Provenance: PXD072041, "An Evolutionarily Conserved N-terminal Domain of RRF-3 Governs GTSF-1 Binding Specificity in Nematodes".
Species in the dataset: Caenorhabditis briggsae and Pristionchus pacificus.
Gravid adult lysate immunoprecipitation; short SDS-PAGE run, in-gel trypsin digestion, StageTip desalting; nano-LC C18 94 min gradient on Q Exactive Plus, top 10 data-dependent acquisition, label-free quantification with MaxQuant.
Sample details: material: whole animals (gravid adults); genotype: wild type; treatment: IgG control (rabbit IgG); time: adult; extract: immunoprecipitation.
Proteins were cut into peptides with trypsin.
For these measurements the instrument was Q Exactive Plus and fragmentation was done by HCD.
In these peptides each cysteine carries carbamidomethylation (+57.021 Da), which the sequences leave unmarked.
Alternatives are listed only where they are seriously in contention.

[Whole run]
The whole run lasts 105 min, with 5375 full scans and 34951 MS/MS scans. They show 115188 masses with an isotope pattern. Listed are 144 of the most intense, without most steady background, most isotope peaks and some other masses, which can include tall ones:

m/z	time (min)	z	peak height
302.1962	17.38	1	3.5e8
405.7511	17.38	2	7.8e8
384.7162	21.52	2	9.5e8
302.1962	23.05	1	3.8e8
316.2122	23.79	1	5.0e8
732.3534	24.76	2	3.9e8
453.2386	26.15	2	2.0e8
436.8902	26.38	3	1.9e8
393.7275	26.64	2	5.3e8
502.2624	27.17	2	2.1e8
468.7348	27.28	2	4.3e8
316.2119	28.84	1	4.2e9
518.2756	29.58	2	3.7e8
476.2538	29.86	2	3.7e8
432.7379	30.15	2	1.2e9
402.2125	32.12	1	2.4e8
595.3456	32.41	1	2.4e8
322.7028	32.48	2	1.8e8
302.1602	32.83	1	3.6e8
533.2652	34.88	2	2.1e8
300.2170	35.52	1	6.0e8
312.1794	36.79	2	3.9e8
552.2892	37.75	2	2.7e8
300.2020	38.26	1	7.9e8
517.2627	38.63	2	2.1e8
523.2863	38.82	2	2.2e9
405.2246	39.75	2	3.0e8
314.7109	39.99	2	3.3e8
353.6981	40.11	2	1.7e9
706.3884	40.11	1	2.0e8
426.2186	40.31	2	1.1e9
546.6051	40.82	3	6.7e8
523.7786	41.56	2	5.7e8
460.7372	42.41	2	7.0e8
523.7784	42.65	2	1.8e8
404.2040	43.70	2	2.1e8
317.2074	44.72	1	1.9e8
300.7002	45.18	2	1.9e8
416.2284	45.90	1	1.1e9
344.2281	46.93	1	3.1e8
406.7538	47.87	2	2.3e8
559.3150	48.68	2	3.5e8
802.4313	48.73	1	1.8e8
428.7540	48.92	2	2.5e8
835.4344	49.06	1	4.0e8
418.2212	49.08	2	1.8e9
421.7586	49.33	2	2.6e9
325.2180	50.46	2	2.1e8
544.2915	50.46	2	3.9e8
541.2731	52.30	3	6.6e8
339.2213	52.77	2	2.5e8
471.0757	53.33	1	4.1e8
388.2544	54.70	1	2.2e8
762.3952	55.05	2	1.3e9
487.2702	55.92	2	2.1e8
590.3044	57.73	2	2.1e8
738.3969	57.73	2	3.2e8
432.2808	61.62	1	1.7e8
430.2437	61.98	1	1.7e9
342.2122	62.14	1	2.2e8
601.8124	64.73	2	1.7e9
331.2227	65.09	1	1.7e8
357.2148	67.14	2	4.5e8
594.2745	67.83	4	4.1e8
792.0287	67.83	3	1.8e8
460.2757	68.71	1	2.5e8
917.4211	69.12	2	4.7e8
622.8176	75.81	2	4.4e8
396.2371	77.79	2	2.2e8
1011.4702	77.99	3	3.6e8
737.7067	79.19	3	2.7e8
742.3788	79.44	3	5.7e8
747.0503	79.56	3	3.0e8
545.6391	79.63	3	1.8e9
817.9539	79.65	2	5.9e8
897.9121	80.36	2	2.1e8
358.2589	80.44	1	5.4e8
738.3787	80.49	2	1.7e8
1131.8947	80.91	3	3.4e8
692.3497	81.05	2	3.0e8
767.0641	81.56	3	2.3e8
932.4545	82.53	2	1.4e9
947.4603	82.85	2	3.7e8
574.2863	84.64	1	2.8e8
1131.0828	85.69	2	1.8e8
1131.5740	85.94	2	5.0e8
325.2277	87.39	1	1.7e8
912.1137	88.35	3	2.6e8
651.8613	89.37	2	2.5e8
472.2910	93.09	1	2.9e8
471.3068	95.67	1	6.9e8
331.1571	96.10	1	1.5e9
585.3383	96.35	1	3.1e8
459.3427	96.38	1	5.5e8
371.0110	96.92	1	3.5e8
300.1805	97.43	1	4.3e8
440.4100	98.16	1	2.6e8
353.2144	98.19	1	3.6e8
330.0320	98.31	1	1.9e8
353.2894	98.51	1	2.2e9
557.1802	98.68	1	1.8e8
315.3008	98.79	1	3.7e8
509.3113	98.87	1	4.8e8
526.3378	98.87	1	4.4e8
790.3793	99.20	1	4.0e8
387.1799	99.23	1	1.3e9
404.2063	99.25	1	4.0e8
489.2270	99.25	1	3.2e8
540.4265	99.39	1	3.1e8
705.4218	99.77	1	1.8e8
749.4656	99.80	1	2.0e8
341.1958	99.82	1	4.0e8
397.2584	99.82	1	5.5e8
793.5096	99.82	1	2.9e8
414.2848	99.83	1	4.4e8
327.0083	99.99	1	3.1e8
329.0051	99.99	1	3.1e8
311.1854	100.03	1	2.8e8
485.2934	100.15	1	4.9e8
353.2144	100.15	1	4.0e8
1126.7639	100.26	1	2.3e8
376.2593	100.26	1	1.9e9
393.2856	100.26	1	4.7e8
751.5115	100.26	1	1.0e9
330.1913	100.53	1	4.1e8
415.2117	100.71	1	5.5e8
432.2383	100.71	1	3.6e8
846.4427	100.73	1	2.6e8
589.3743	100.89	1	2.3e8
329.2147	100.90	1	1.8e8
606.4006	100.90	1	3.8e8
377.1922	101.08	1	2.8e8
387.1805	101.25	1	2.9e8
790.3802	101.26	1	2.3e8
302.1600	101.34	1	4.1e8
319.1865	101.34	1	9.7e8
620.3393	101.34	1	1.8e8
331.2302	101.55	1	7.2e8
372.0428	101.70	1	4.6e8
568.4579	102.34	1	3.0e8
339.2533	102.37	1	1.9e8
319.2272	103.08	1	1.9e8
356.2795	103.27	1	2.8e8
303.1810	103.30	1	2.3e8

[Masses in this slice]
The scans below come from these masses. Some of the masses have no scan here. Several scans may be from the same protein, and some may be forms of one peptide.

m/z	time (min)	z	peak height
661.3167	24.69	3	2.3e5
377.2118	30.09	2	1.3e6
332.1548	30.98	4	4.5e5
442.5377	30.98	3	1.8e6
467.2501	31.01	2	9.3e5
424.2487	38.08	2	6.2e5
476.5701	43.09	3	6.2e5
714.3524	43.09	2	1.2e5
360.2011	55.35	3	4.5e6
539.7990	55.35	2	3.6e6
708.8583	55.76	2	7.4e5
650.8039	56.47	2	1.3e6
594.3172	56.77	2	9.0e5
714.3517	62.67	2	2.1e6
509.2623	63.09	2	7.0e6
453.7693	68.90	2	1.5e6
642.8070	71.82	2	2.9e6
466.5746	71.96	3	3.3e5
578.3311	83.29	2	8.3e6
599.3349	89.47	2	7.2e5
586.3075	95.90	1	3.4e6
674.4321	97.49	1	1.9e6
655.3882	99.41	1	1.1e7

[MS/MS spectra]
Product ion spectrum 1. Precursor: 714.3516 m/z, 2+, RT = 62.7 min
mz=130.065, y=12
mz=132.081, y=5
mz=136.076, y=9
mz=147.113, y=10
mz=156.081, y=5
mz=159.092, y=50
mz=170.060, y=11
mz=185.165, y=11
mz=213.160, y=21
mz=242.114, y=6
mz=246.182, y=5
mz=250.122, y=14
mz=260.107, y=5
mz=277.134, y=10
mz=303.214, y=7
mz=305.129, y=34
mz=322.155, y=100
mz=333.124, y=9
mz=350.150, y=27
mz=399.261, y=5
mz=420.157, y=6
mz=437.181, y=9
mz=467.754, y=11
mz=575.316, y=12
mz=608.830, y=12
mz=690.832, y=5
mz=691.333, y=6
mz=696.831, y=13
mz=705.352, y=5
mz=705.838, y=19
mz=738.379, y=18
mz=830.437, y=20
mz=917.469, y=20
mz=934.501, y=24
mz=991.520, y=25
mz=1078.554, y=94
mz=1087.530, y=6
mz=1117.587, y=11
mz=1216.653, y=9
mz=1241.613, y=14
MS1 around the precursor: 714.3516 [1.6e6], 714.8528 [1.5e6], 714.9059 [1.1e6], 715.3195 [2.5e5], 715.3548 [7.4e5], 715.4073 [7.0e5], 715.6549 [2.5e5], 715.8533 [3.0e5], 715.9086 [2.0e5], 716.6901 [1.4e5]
First choice: WYSGPVYNNTVK - confident, 99%
Identified fragments:
m/z 147.113: y1
m/z 246.182: y2
m/z 575.316: y5
m/z 738.379: y6
m/z 934.501: y8
m/z 467.754: y8^2+
m/z 991.520: y9
m/z 1078.554: y10
m/z 1241.613: y11
m/z 350.150: b2
m/z 437.181: b3
m/z 917.469: y8-NH3
m/z 322.155: a2
m/z 705.352: precursor-H2O^2+
m/z 705.838: precursor-NH3^2+
m/z 242.114: int. SGP
m/z 136.076: immonium Y
m/z 159.092: immonium W
Likely co-fragmented peptide: IVVSLSPVTDDKR, 2+, precursor 714.91. Ions: b2 213.160, y2 303.214, b4 399.261, y7 830.437, y10 1117.587, y11 1216.653

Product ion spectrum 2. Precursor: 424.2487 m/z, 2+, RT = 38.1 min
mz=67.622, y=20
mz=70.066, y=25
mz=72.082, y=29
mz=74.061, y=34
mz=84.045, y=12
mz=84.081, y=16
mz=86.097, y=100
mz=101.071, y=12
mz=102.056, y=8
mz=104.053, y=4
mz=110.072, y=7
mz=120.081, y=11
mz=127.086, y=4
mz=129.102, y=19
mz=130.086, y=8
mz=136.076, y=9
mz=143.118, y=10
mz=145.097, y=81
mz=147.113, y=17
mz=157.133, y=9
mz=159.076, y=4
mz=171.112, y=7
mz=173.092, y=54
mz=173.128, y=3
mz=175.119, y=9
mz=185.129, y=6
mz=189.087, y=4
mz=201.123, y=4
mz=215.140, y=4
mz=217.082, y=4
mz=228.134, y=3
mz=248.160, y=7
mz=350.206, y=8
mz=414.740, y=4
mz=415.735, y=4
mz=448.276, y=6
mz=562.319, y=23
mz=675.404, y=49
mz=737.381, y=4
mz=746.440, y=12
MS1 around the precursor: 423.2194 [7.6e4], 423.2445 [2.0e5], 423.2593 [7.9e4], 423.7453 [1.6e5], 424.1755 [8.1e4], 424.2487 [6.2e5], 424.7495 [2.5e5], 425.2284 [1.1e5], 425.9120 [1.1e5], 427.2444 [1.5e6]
First choice: TALNSLTK - confident, 99%
Identified fragments:
m/z 147.113: y1
m/z 248.160: y2
m/z 448.276: y4
m/z 562.319: y5
m/z 675.404: y6
m/z 746.440: y7
m/z 173.092: b2
m/z 129.102: y1-H2O
m/z 130.086: y1-NH3
m/z 74.061: a1
m/z 145.097: a2
m/z 415.735: precursor-NH3^2+
m/z 157.133: int. AL-CO
m/z 173.128: int. SL-CO
m/z 185.129: int. AL
m/z 201.123: int. SL
m/z 215.140: int. LT
m/z 228.134: int. LN
m/z 84.081: immonium K-NH3
m/z 86.097: immonium L/I

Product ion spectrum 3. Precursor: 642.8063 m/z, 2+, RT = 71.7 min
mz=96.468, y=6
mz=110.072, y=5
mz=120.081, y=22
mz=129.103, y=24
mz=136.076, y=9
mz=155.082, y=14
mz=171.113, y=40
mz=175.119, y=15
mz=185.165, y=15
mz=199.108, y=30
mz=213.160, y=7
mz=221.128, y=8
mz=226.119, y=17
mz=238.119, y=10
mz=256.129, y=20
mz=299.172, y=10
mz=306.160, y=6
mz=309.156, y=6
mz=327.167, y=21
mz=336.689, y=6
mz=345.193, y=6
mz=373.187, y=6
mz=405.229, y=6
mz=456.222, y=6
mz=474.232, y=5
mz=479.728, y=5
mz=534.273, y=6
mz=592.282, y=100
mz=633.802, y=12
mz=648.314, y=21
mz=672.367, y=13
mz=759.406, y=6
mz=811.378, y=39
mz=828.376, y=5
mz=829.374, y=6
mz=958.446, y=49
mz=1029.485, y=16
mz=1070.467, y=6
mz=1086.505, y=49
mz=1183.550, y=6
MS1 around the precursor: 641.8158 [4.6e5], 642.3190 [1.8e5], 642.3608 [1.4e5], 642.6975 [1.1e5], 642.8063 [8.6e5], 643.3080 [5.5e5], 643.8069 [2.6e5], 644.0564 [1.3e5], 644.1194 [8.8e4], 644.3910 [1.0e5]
First choice: TPGAFYNEVMR - confident, 99%
Identified fragments:
m/z 175.119: y1
m/z 306.160: y2
m/z 405.229: y3
m/z 534.273: y4
m/z 648.314: y5
m/z 811.378: y6
m/z 958.446: y7
m/z 479.728: y7^2+
m/z 1029.485: y8
m/z 1086.505: y9
m/z 1183.550: y10
m/z 592.282: y10^2+
m/z 199.108: b2
m/z 256.129: b3
m/z 327.167: b4
m/z 474.232: b5
m/z 238.119: b3-H2O
m/z 309.156: b4-H2O
m/z 456.222: b5-H2O
m/z 171.113: a2
m/z 299.172: a4
m/z 633.802: precursor-H2O^2+
m/z 155.082: int. PG
m/z 226.119: int. PGA
m/z 373.187: int. PGAF
m/z 120.081: immonium F
m/z 136.076: immonium Y

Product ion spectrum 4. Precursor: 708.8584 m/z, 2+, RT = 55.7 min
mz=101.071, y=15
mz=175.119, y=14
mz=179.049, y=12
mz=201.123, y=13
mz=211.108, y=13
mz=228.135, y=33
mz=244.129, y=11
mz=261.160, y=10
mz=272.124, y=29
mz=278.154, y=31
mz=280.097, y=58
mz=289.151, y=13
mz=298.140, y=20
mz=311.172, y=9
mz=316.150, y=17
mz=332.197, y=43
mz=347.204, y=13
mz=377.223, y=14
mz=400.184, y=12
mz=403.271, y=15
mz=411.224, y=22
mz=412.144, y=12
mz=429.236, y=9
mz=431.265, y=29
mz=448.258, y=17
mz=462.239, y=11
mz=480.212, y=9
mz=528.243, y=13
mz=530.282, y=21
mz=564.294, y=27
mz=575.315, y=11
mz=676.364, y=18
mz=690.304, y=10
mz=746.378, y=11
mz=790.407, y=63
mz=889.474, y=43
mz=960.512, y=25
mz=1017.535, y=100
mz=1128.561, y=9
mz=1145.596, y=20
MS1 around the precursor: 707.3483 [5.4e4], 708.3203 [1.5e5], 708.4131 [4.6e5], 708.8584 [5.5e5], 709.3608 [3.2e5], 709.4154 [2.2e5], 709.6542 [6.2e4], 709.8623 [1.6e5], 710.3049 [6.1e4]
First choice: GDVQGAVNTLDTAR - confident, 99%
Identified fragments:
m/z 175.119: y1
m/z 347.204: y3
m/z 575.315: y5
m/z 676.364: y6
m/z 790.407: y7
m/z 889.474: y8
m/z 960.512: y9
m/z 1017.535: y10
m/z 1145.596: y11
m/z 272.124: b3
m/z 400.184: b4
m/z 528.243: b6
m/z 1128.561: y11-NH3
m/z 564.294: y11-H2O^2+
m/z 244.129: a3
m/z 228.135: int. VQ
m/z 101.071: immonium Q

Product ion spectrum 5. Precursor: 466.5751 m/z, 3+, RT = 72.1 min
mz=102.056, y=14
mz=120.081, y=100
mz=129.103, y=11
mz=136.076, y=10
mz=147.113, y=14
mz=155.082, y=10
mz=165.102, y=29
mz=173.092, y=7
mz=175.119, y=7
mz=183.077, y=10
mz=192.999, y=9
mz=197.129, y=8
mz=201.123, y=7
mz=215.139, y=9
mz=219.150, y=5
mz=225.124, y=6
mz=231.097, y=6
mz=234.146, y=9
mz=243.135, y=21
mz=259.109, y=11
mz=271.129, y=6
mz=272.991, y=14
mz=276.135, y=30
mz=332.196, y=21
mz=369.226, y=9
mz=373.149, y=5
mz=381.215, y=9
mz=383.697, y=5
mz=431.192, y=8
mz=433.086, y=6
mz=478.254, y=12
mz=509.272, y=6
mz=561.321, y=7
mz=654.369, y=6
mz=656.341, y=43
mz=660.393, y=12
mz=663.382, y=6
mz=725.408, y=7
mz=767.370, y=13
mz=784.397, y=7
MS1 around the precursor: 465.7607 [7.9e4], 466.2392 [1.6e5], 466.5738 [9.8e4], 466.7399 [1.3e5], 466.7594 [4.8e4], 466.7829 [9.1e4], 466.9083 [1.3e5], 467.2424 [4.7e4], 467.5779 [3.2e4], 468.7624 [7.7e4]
First choice: EAELTEAALHWK - probable, 85%
Identified fragments:
m/z 147.113: y1
m/z 654.369: y5
m/z 725.408: y6
m/z 478.254: y8^2+
m/z 129.103: y1-H2O
m/z 183.077: b2-H2O
m/z 102.056: a1
m/z 173.092: a2

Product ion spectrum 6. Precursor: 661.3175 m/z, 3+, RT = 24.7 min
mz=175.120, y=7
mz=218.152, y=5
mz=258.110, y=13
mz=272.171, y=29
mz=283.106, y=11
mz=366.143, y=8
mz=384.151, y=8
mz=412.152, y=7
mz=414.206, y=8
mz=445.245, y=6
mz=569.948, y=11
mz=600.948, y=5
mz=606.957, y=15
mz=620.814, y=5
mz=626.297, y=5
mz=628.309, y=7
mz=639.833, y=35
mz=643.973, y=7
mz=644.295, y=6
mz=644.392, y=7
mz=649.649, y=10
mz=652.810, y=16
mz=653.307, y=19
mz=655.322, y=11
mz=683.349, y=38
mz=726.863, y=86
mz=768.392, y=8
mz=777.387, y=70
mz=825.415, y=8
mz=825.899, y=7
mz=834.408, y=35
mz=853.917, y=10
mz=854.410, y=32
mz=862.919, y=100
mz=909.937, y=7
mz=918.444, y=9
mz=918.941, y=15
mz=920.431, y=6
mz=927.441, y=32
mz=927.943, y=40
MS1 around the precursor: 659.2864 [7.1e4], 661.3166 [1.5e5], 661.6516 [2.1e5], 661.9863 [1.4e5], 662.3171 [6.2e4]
First choice: GAEGNTSSPRPTPNQSEPR - confident, 99%
Identified fragments:
m/z 175.120: y1
m/z 272.171: y2
m/z 414.206: y7^2+
m/z 639.833: y11^2+
m/z 683.349: y12^2+
m/z 726.863: y13^2+
m/z 777.387: y14^2+
m/z 834.408: y15^2+
m/z 862.919: y16^2+
m/z 927.441: y17^2+
m/z 258.110: b3
m/z 825.899: y15-NH3^2+
m/z 853.917: y16-H2O^2+
m/z 854.410: y16-NH3^2+
m/z 918.444: y17-H2O^2+
m/z 412.152: b5-NH3
m/z 918.941: y17-H2O^2+ isotope
m/z 927.943: y17^2+ isotope

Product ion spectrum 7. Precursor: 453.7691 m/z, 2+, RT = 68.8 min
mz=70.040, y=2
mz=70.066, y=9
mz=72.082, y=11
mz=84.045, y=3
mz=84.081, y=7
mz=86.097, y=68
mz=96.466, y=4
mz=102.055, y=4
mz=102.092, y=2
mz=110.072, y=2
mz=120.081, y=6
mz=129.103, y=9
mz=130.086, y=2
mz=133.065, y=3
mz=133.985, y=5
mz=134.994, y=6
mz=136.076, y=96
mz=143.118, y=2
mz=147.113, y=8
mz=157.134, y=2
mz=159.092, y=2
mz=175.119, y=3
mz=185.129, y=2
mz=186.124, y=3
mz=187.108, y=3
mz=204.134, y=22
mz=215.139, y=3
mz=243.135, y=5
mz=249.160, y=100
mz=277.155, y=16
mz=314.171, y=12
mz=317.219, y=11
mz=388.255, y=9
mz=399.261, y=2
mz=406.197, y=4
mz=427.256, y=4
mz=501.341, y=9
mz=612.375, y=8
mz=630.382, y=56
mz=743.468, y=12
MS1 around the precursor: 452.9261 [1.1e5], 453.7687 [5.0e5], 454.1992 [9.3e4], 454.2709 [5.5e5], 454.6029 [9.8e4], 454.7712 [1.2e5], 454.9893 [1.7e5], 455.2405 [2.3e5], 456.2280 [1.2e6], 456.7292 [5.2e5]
First choice: YIELAIGK - confident, 99%
Identified fragments:
m/z 147.113: y1
m/z 204.134: y2
m/z 317.219: y3
m/z 388.255: y4
m/z 501.341: y5
m/z 630.382: y6
m/z 743.468: y7
m/z 277.155: b2
m/z 406.197: b3
m/z 129.103: y1-H2O
m/z 130.086: y1-NH3
m/z 186.124: y2-H2O
m/z 187.108: y2-NH3
m/z 612.375: y6-H2O
m/z 249.160: a2
m/z 157.134: int. LA-CO
m/z 185.129: int. LA
m/z 215.139: int. IE-CO
m/z 243.135: int. IE
m/z 314.171: int. ELA
m/z 427.256: int. IELA
m/z 84.045: immonium E-H2O
m/z 84.081: immonium K-NH3
m/z 86.097: immonium L/I
m/z 102.055: immonium E
m/z 136.076: immonium Y

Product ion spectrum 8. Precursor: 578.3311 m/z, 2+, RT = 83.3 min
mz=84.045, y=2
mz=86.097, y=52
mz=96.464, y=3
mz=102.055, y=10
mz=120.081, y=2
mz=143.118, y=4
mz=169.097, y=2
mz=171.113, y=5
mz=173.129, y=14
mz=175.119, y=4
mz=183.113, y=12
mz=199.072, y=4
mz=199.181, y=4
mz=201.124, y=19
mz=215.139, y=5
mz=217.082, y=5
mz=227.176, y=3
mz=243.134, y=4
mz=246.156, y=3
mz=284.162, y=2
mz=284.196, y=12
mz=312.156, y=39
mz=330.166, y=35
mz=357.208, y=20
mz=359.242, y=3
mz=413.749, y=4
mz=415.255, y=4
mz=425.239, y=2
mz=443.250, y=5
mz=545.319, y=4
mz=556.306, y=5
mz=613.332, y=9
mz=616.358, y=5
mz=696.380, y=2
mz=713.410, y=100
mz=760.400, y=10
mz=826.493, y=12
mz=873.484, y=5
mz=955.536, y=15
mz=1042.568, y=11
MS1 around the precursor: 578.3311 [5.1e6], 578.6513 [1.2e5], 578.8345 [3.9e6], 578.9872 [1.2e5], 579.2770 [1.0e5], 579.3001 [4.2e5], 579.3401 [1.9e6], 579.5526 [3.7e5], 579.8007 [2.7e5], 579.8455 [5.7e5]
First choice: LSELPAWLAR - confident, 99%
Identified fragments:
m/z 175.119: y1
m/z 246.156: y2
m/z 359.242: y3
m/z 545.319: y4
m/z 616.358: y5
m/z 713.410: y6
m/z 357.208: y6^2+
m/z 826.493: y7
m/z 413.749: y7^2+
m/z 955.536: y8
m/z 1042.568: y9
m/z 201.124: b2
m/z 330.166: b3
m/z 443.250: b4
m/z 696.380: y6-NH3
m/z 183.113: b2-H2O
m/z 312.156: b3-H2O
m/z 425.239: b4-H2O
m/z 173.129: a2
m/z 415.255: a4
m/z 169.097: int. PA
m/z 199.072: int. SE-H2O
m/z 215.139: int. EL-CO
m/z 217.082: int. SE
m/z 243.134: int. EL
m/z 84.045: immonium E-H2O
m/z 86.097: immonium L/I
m/z 102.055: immonium E
Likely co-fragmented peptide: GILLFGPPGTGK, 2+, precursor 578.84. Ions: b2 171.113, b3 284.196, y6 556.306, y7 613.332, y8 760.400, y9 873.484

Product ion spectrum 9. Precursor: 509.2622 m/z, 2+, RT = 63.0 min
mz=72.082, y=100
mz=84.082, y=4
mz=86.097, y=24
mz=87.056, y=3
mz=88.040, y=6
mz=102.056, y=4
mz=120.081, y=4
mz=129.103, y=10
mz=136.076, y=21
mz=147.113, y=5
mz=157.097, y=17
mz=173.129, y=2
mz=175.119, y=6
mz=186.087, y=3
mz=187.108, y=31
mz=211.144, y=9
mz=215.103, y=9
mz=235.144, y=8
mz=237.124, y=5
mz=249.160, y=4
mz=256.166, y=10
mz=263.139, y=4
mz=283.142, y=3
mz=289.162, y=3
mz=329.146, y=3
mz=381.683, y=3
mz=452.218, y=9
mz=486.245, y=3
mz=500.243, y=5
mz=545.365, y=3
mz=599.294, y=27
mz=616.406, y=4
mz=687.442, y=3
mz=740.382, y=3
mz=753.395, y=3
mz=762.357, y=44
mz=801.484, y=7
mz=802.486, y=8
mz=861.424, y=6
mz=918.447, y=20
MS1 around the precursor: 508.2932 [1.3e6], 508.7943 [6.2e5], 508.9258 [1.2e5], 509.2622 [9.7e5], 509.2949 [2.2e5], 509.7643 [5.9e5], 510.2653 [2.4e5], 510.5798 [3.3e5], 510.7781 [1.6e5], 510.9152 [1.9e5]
First choice: VGVYFYNR - confident, 99%
Identified fragments:
m/z 175.119: y1
m/z 289.162: y2
m/z 599.294: y4
m/z 762.357: y5
m/z 381.683: y5^2+
m/z 861.424: y6
m/z 918.447: y7
m/z 157.097: b2
m/z 256.166: b3
m/z 129.103: a2
m/z 235.144: int. VY-CO
m/z 263.139: int. VY
m/z 72.082: immonium V
m/z 87.056: immonium N
m/z 120.081: immonium F
m/z 136.076: immonium Y

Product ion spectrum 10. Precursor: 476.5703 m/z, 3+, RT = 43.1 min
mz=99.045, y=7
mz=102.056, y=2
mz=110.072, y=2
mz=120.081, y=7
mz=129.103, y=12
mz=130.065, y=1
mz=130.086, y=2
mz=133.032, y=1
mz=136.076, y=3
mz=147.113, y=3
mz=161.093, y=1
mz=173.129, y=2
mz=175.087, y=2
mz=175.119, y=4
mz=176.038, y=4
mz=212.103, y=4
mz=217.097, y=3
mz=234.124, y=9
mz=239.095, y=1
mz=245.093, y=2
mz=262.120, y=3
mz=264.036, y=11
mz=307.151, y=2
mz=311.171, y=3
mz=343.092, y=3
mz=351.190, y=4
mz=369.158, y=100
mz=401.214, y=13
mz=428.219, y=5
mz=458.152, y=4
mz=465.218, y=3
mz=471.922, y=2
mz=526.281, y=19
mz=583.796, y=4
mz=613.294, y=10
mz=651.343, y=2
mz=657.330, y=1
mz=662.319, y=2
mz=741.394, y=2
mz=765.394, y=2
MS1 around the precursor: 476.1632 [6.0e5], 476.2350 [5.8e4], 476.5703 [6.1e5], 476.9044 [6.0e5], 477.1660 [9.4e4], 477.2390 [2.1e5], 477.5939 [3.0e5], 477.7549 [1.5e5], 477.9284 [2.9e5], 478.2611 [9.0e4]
First choice: NFDPNVKPDPER - confident, 99%
Identified fragments:
m/z 175.119: y1
m/z 401.214: y3
m/z 613.294: y5
m/z 307.151: y5^2+
m/z 741.394: y6
m/z 526.281: y9^2+
m/z 351.190: y9^3+
m/z 583.796: y10^2+
m/z 657.330: y11^2+
m/z 262.120: b2
m/z 245.093: b2-NH3
m/z 234.124: a2
m/z 311.171: int. PNV
m/z 651.343: int. PNVKPD
m/z 102.056: immonium E
m/z 120.081: immonium F

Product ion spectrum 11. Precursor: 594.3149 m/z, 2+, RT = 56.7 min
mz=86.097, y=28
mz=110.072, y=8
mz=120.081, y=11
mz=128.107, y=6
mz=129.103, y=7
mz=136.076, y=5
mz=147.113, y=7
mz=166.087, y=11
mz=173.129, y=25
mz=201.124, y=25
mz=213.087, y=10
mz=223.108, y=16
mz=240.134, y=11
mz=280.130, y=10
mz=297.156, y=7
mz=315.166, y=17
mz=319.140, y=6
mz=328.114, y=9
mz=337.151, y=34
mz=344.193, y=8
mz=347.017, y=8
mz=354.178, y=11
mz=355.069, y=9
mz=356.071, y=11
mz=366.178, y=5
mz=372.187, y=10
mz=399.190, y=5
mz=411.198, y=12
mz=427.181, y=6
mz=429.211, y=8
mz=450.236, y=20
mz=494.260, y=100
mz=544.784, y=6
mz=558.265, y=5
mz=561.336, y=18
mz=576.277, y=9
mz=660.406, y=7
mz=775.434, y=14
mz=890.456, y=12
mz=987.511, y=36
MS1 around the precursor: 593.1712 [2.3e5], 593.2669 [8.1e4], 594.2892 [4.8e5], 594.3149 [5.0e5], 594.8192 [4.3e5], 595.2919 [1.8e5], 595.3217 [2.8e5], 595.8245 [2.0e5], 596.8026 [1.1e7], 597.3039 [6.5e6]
First choice: VTPDDVSVISR - probable, 90%
Identified fragments:
m/z 561.336: y5
m/z 660.406: y6
m/z 775.434: y7
m/z 890.456: y8
m/z 987.511: y9
m/z 494.260: y9^2+
m/z 544.784: y10^2+
m/z 201.124: b2
m/z 173.129: a2
m/z 213.087: int. PD
m/z 328.114: int. PDD
m/z 427.181: int. PDDV
m/z 86.097: immonium L/I

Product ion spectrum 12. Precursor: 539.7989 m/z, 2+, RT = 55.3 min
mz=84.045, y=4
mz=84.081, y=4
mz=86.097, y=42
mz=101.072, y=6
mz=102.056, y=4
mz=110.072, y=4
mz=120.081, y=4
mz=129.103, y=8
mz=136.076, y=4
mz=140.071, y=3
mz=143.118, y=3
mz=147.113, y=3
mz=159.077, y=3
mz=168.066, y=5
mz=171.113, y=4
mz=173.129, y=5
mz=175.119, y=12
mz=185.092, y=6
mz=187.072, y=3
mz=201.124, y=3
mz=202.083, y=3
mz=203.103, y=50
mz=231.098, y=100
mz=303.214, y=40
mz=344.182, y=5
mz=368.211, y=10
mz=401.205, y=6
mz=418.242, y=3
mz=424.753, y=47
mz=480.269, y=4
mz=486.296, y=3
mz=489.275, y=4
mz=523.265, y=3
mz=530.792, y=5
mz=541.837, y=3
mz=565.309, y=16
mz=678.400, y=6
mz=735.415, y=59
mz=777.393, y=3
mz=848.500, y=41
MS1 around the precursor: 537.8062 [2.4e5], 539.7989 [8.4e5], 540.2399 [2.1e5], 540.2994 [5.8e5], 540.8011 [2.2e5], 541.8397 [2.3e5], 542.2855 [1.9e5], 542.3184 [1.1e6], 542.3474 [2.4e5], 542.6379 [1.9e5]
First choice: TEIGLFDKR - confident, 99%
Identified fragments:
m/z 175.119: y1
m/z 303.214: y2
m/z 418.242: y3
m/z 565.309: y4
m/z 678.400: y5
m/z 735.415: y6
m/z 368.211: y6^2+
m/z 848.500: y7
m/z 424.753: y7^2+
m/z 489.275: y8^2+
m/z 231.098: b2
m/z 344.182: b3
m/z 401.205: b4
m/z 480.269: y8-H2O^2+
m/z 203.103: a2
m/z 530.792: precursor-H2O^2+
m/z 143.118: int. IG-CO
m/z 171.113: int. IG
m/z 84.045: immonium E-H2O
m/z 84.081: immonium K-NH3
m/z 86.097: immonium L/I
m/z 102.056: immonium E
m/z 120.081: immonium F

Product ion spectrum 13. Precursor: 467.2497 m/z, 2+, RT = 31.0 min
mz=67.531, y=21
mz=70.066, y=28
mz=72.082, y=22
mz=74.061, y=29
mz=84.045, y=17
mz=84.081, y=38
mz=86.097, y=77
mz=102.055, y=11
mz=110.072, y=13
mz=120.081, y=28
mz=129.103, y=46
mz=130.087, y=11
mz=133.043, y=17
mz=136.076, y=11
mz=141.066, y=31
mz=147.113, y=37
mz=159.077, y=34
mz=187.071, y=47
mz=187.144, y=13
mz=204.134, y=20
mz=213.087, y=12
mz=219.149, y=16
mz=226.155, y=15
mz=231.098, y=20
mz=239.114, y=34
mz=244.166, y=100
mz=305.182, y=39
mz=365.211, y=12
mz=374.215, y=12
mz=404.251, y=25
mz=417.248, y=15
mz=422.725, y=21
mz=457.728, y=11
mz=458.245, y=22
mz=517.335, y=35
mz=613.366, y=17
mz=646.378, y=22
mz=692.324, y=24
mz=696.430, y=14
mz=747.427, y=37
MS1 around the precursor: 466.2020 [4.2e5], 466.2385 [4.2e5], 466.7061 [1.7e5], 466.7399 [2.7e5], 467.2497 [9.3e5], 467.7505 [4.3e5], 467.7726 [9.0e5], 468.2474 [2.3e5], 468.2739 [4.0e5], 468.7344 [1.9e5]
First choice: ADTEIVTGK - confident, 99%
Identified fragments:
m/z 147.113: y1
m/z 204.134: y2
m/z 305.182: y3
m/z 404.251: y4
m/z 517.335: y5
m/z 646.378: y6
m/z 747.427: y7
m/z 374.215: y7^2+
m/z 187.071: b2
m/z 129.103: y1-H2O
m/z 130.087: y1-NH3
m/z 365.211: y7-H2O^2+
m/z 422.725: y8-H2O^2+
m/z 159.077: a2
m/z 458.245: precursor-H2O^2+
m/z 213.087: int. TE-H2O
m/z 231.098: int. TE
m/z 72.082: immonium V
m/z 74.061: immonium T
m/z 84.045: immonium E-H2O
m/z 84.081: immonium K-NH3
m/z 86.097: immonium L/I
m/z 102.055: immonium E

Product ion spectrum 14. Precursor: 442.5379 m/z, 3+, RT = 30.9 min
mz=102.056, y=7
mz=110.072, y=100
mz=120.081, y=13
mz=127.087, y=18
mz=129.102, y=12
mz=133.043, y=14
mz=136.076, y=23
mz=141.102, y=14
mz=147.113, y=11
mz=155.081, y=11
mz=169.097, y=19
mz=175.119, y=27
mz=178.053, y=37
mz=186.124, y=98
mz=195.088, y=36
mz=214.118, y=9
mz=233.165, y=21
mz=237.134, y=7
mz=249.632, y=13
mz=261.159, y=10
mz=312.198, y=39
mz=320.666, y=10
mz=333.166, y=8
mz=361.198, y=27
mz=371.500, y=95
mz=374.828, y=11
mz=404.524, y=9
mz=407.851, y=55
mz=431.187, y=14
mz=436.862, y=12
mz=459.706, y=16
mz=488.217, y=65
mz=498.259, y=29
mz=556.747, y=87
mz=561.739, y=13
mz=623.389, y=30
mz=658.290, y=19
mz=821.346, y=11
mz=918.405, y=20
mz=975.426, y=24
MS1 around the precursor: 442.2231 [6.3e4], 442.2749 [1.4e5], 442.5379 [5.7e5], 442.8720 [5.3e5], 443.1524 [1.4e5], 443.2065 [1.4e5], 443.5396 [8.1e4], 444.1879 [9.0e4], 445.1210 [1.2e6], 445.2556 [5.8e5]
First choice: NVHGPYCHWR - confident, 99%
Identified fragments:
m/z 175.119: y1
m/z 361.198: y2
m/z 498.259: y3
m/z 249.632: y3^2+
m/z 658.290: y4
m/z 821.346: y5
m/z 918.405: y6
m/z 459.706: y6^2+
m/z 975.426: y7
m/z 488.217: y7^2+
m/z 556.747: y8^2+
m/z 371.500: y8^3+
m/z 404.524: y9^3+
m/z 214.118: b2
m/z 333.166: b3-H2O
m/z 186.124: a2
m/z 436.862: precursor-NH3^3+
m/z 127.087: int. GP-CO
m/z 155.081: int. GP
m/z 195.088: int. HG
m/z 237.134: int. VH
m/z 110.072: immonium H
m/z 133.043: immonium C(cam)
m/z 136.076: immonium Y

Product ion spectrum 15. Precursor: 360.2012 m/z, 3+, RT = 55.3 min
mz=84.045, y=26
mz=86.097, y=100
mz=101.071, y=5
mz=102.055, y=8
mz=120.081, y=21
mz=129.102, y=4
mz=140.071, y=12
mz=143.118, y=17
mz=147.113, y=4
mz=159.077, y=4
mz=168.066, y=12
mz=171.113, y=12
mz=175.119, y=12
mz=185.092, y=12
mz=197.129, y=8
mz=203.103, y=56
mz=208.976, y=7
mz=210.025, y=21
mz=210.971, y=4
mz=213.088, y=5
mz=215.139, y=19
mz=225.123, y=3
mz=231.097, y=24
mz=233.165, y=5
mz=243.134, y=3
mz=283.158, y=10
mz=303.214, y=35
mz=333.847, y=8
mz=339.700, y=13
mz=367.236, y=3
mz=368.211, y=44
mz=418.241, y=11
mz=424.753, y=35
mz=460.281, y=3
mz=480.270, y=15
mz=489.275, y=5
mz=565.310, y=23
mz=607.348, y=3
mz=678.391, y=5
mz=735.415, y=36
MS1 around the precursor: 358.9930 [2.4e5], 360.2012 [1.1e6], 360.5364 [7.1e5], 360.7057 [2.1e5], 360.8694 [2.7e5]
The same neutral mass as scan 12, in a different charge state and at about the same time. Shared peaks include that scan's y2, y3, y4, y5, y6, y6^2+, y7^2+ and y8^2+.
First choice: TEIGLFDKR - confident, 99%
Identified fragments:
m/z 175.119: y1
m/z 303.214: y2
m/z 418.241: y3
m/z 565.310: y4
m/z 283.158: y4^2+
m/z 678.391: y5
m/z 339.700: y5^2+
m/z 735.415: y6
m/z 368.211: y6^2+
m/z 424.753: y7^2+
m/z 489.275: y8^2+
m/z 231.097: b2
m/z 480.270: y8-H2O^2+
m/z 213.088: b2-H2O
m/z 203.103: a2
m/z 143.118: int. IG-CO
m/z 171.113: int. IG
m/z 215.139: int. EI-CO
m/z 225.123: int. EI-H2O
m/z 243.134: int. EI
m/z 84.045: immonium E-H2O
m/z 86.097: immonium L/I
m/z 102.055: immonium E
m/z 120.081: immonium F

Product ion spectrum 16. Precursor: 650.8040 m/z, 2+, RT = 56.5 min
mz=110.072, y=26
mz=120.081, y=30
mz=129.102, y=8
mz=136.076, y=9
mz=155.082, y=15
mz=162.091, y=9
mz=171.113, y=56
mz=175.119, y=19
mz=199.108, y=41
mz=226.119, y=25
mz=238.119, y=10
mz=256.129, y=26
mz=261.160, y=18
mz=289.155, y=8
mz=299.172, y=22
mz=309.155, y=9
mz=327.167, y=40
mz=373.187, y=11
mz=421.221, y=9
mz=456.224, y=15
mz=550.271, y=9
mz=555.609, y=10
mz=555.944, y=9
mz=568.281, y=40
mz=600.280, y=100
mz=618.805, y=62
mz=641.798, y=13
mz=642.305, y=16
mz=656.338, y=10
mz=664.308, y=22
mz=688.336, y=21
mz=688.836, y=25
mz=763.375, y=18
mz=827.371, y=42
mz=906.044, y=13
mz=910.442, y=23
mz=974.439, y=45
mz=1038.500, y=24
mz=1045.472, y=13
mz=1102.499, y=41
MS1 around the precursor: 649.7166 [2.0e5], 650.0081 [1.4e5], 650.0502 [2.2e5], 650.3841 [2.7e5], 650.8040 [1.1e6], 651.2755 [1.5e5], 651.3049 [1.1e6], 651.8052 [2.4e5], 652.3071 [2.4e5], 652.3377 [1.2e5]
Relative to scan 3, this peptide measures about 16.00 Da heavier. Shared peaks include scan 3's b2, b3, b4 and y1. Moved by the same mass: that scan's y3 to 421.221, y4 to 550.271, y5 to 664.308, y6 to 827.371, y7 to 974.439.
First choice: TPGAFYNEVM[Oxidation]R - confident, 99%
Identified fragments:
m/z 175.119: y1
m/z 421.221: y3
m/z 550.271: y4
m/z 664.308: y5
m/z 827.371: y6
m/z 974.439: y7
m/z 1045.472: y8
m/z 1102.499: y9
m/z 600.280: y10^2+
m/z 199.108: b2
m/z 256.129: b3
m/z 327.167: b4
m/z 763.375: y6-CH4SO
m/z 910.442: y7-CH4SO
m/z 1038.500: y9-CH4SO
m/z 568.281: y10-CH4SO^2+
m/z 238.119: b3-H2O
m/z 309.155: b4-H2O
m/z 456.224: b5-H2O
m/z 171.113: a2
m/z 299.172: a4
m/z 618.805: precursor-CH4SO^2+
m/z 641.798: precursor-H2O^2+
m/z 155.082: int. PG
m/z 226.119: int. PGA
m/z 373.187: int. PGAF
m/z 120.081: immonium F
m/z 136.076: immonium Y
m/z 642.305: precursor-H2O^2+ isotope

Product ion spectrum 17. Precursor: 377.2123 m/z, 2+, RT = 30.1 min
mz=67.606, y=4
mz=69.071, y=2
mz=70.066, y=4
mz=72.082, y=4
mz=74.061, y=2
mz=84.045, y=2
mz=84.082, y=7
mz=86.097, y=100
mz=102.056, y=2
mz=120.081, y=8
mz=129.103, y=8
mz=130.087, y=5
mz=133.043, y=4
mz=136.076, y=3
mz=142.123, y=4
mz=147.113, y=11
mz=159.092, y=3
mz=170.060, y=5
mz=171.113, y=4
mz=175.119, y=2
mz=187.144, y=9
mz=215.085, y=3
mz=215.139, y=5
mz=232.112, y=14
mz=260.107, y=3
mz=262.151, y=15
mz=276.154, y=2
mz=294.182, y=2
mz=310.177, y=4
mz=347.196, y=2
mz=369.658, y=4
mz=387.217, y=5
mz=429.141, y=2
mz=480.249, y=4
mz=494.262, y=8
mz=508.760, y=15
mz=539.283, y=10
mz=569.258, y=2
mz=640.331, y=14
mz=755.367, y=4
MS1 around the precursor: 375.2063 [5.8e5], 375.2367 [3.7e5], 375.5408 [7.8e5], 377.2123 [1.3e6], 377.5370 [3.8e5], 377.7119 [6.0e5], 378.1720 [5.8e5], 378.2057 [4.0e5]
First choice: ITGTSFK - likely, 70%
Identified fragments:
m/z 147.113: y1
m/z 294.182: y2
m/z 539.283: y5
m/z 640.331: y6
m/z 215.139: b2
m/z 129.103: y1-H2O
m/z 130.087: y1-NH3
m/z 187.144: a2
m/z 74.061: immonium T
m/z 84.082: immonium K-NH3
m/z 86.097: immonium L/I
m/z 120.081: immonium F

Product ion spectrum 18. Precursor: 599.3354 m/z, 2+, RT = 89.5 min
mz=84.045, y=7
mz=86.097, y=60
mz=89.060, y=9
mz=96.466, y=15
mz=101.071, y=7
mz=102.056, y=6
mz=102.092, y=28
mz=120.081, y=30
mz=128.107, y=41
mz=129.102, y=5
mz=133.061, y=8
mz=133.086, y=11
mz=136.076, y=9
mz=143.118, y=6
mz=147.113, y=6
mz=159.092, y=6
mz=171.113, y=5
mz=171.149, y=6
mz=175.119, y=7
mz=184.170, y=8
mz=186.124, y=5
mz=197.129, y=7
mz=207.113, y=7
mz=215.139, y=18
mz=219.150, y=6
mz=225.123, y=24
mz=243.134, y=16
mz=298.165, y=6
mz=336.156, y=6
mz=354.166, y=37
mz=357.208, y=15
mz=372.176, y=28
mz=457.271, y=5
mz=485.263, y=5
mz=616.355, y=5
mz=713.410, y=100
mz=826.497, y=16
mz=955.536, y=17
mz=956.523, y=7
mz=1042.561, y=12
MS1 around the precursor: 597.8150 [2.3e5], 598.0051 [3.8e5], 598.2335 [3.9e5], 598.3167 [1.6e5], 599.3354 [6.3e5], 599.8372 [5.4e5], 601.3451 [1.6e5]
Relative to scan 8, this peptide measures about 42.01 Da heavier. Shared peaks include that scan's y1, y5, y6, y6^2+, y7, y8 and y9. Shifted by that mass: scan 8's b2 to 243.134, b3 to 372.176, b4 to 485.263.
First choice: [Acetyl]-LSELPAWLAR - probable, 85%
Identified fragments:
m/z 175.119: y1
m/z 616.355: y5
m/z 713.410: y6
m/z 357.208: y6^2+
m/z 826.497: y7
m/z 955.536: y8
m/z 1042.561: y9
m/z 243.134: b2
m/z 372.176: b3
m/z 485.263: b4
m/z 225.123: b2-H2O
m/z 354.166: b3-H2O
m/z 128.107: a1
m/z 215.139: a2
m/z 84.045: immonium E-H2O
m/z 86.097: immonium L/I
m/z 102.056: immonium E
m/z 159.092: immonium W

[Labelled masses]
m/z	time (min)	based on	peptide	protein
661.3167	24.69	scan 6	GAEGNTSSPRPTPNQSEPR	Signal recognition particle subunit SRP72 (A0A2A6CCP2)
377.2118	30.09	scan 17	ITGTSFK (uncertain)	CS domain-containing protein (A0A2A6CQZ6), if the peptide is right
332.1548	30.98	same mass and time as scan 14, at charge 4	NVHGPYCHWR	Signal recognition particle subunit SRP72 (A0A2A6CCP2)
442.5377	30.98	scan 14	NVHGPYCHWR	Signal recognition particle subunit SRP72 (A0A2A6CCP2)
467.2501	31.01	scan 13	ADTEIVTGK	Signal recognition particle subunit SRP72 (A0A2A6CCP2)
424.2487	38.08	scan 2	TALNSLTK	Dehydrogenase (A0A2A6C296)
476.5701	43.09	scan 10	NFDPNVKPDPER	Signal recognition particle subunit SRP72 (A0A2A6CCP2)
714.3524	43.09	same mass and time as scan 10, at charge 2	NFDPNVKPDPER	Signal recognition particle subunit SRP72 (A0A2A6CCP2)
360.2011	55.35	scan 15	TEIGLFDKR	Signal recognition particle subunit SRP72 (A0A2A6CCP2)
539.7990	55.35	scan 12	TEIGLFDKR	Signal recognition particle subunit SRP72 (A0A2A6CCP2)
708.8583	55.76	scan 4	GDVQGAVNTLDTAR	Signal recognition particle subunit SRP72 (A0A2A6CCP2)
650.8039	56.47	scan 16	TPGAFYNEVM[Oxidation]R	Signal recognition particle subunit SRP72 (A0A2A6CCP2)
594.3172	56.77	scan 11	VTPDDVSVISR	Signal recognition particle subunit SRP72 (A0A2A6CCP2)
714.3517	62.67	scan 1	WYSGPVYNNTVK	Signal recognition particle subunit SRP72 (A0A2A6CCP2)
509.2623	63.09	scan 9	VGVYFYNR	Signal recognition particle subunit SRP72 (A0A2A6CCP2)
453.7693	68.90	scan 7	YIELAIGK	CS domain-containing protein (A0A2A6CQZ6)
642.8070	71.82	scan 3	TPGAFYNEVMR	Signal recognition particle subunit SRP72 (A0A2A6CCP2)
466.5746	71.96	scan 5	EAELTEAALHWK	Signal recognition particle subunit SRP72 (A0A2A6CCP2)
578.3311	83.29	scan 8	LSELPAWLAR	Signal recognition particle subunit SRP72 (A0A2A6CCP2)
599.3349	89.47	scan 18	[Acetyl]-LSELPAWLAR	Signal recognition particle subunit SRP72 (A0A2A6CCP2)
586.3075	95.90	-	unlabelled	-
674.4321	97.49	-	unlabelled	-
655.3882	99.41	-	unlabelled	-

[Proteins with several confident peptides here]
- Scans 1, 3, 4, 5, 6, 8, 9, 10, 11, 12, 13, 14, 15, 16 and 18: 12 peptides of Signal recognition particle subunit SRP72 (WBGene00107364, A0A2A6CCP2, Pristionchus pacificus). These scans cover residues 335-346, 410-423, 461-471, 530-538, 552-563, 601-619, 668-675, 680-688, 692-701, 715-724, 728-738 and 747-758 of its 1027 residues.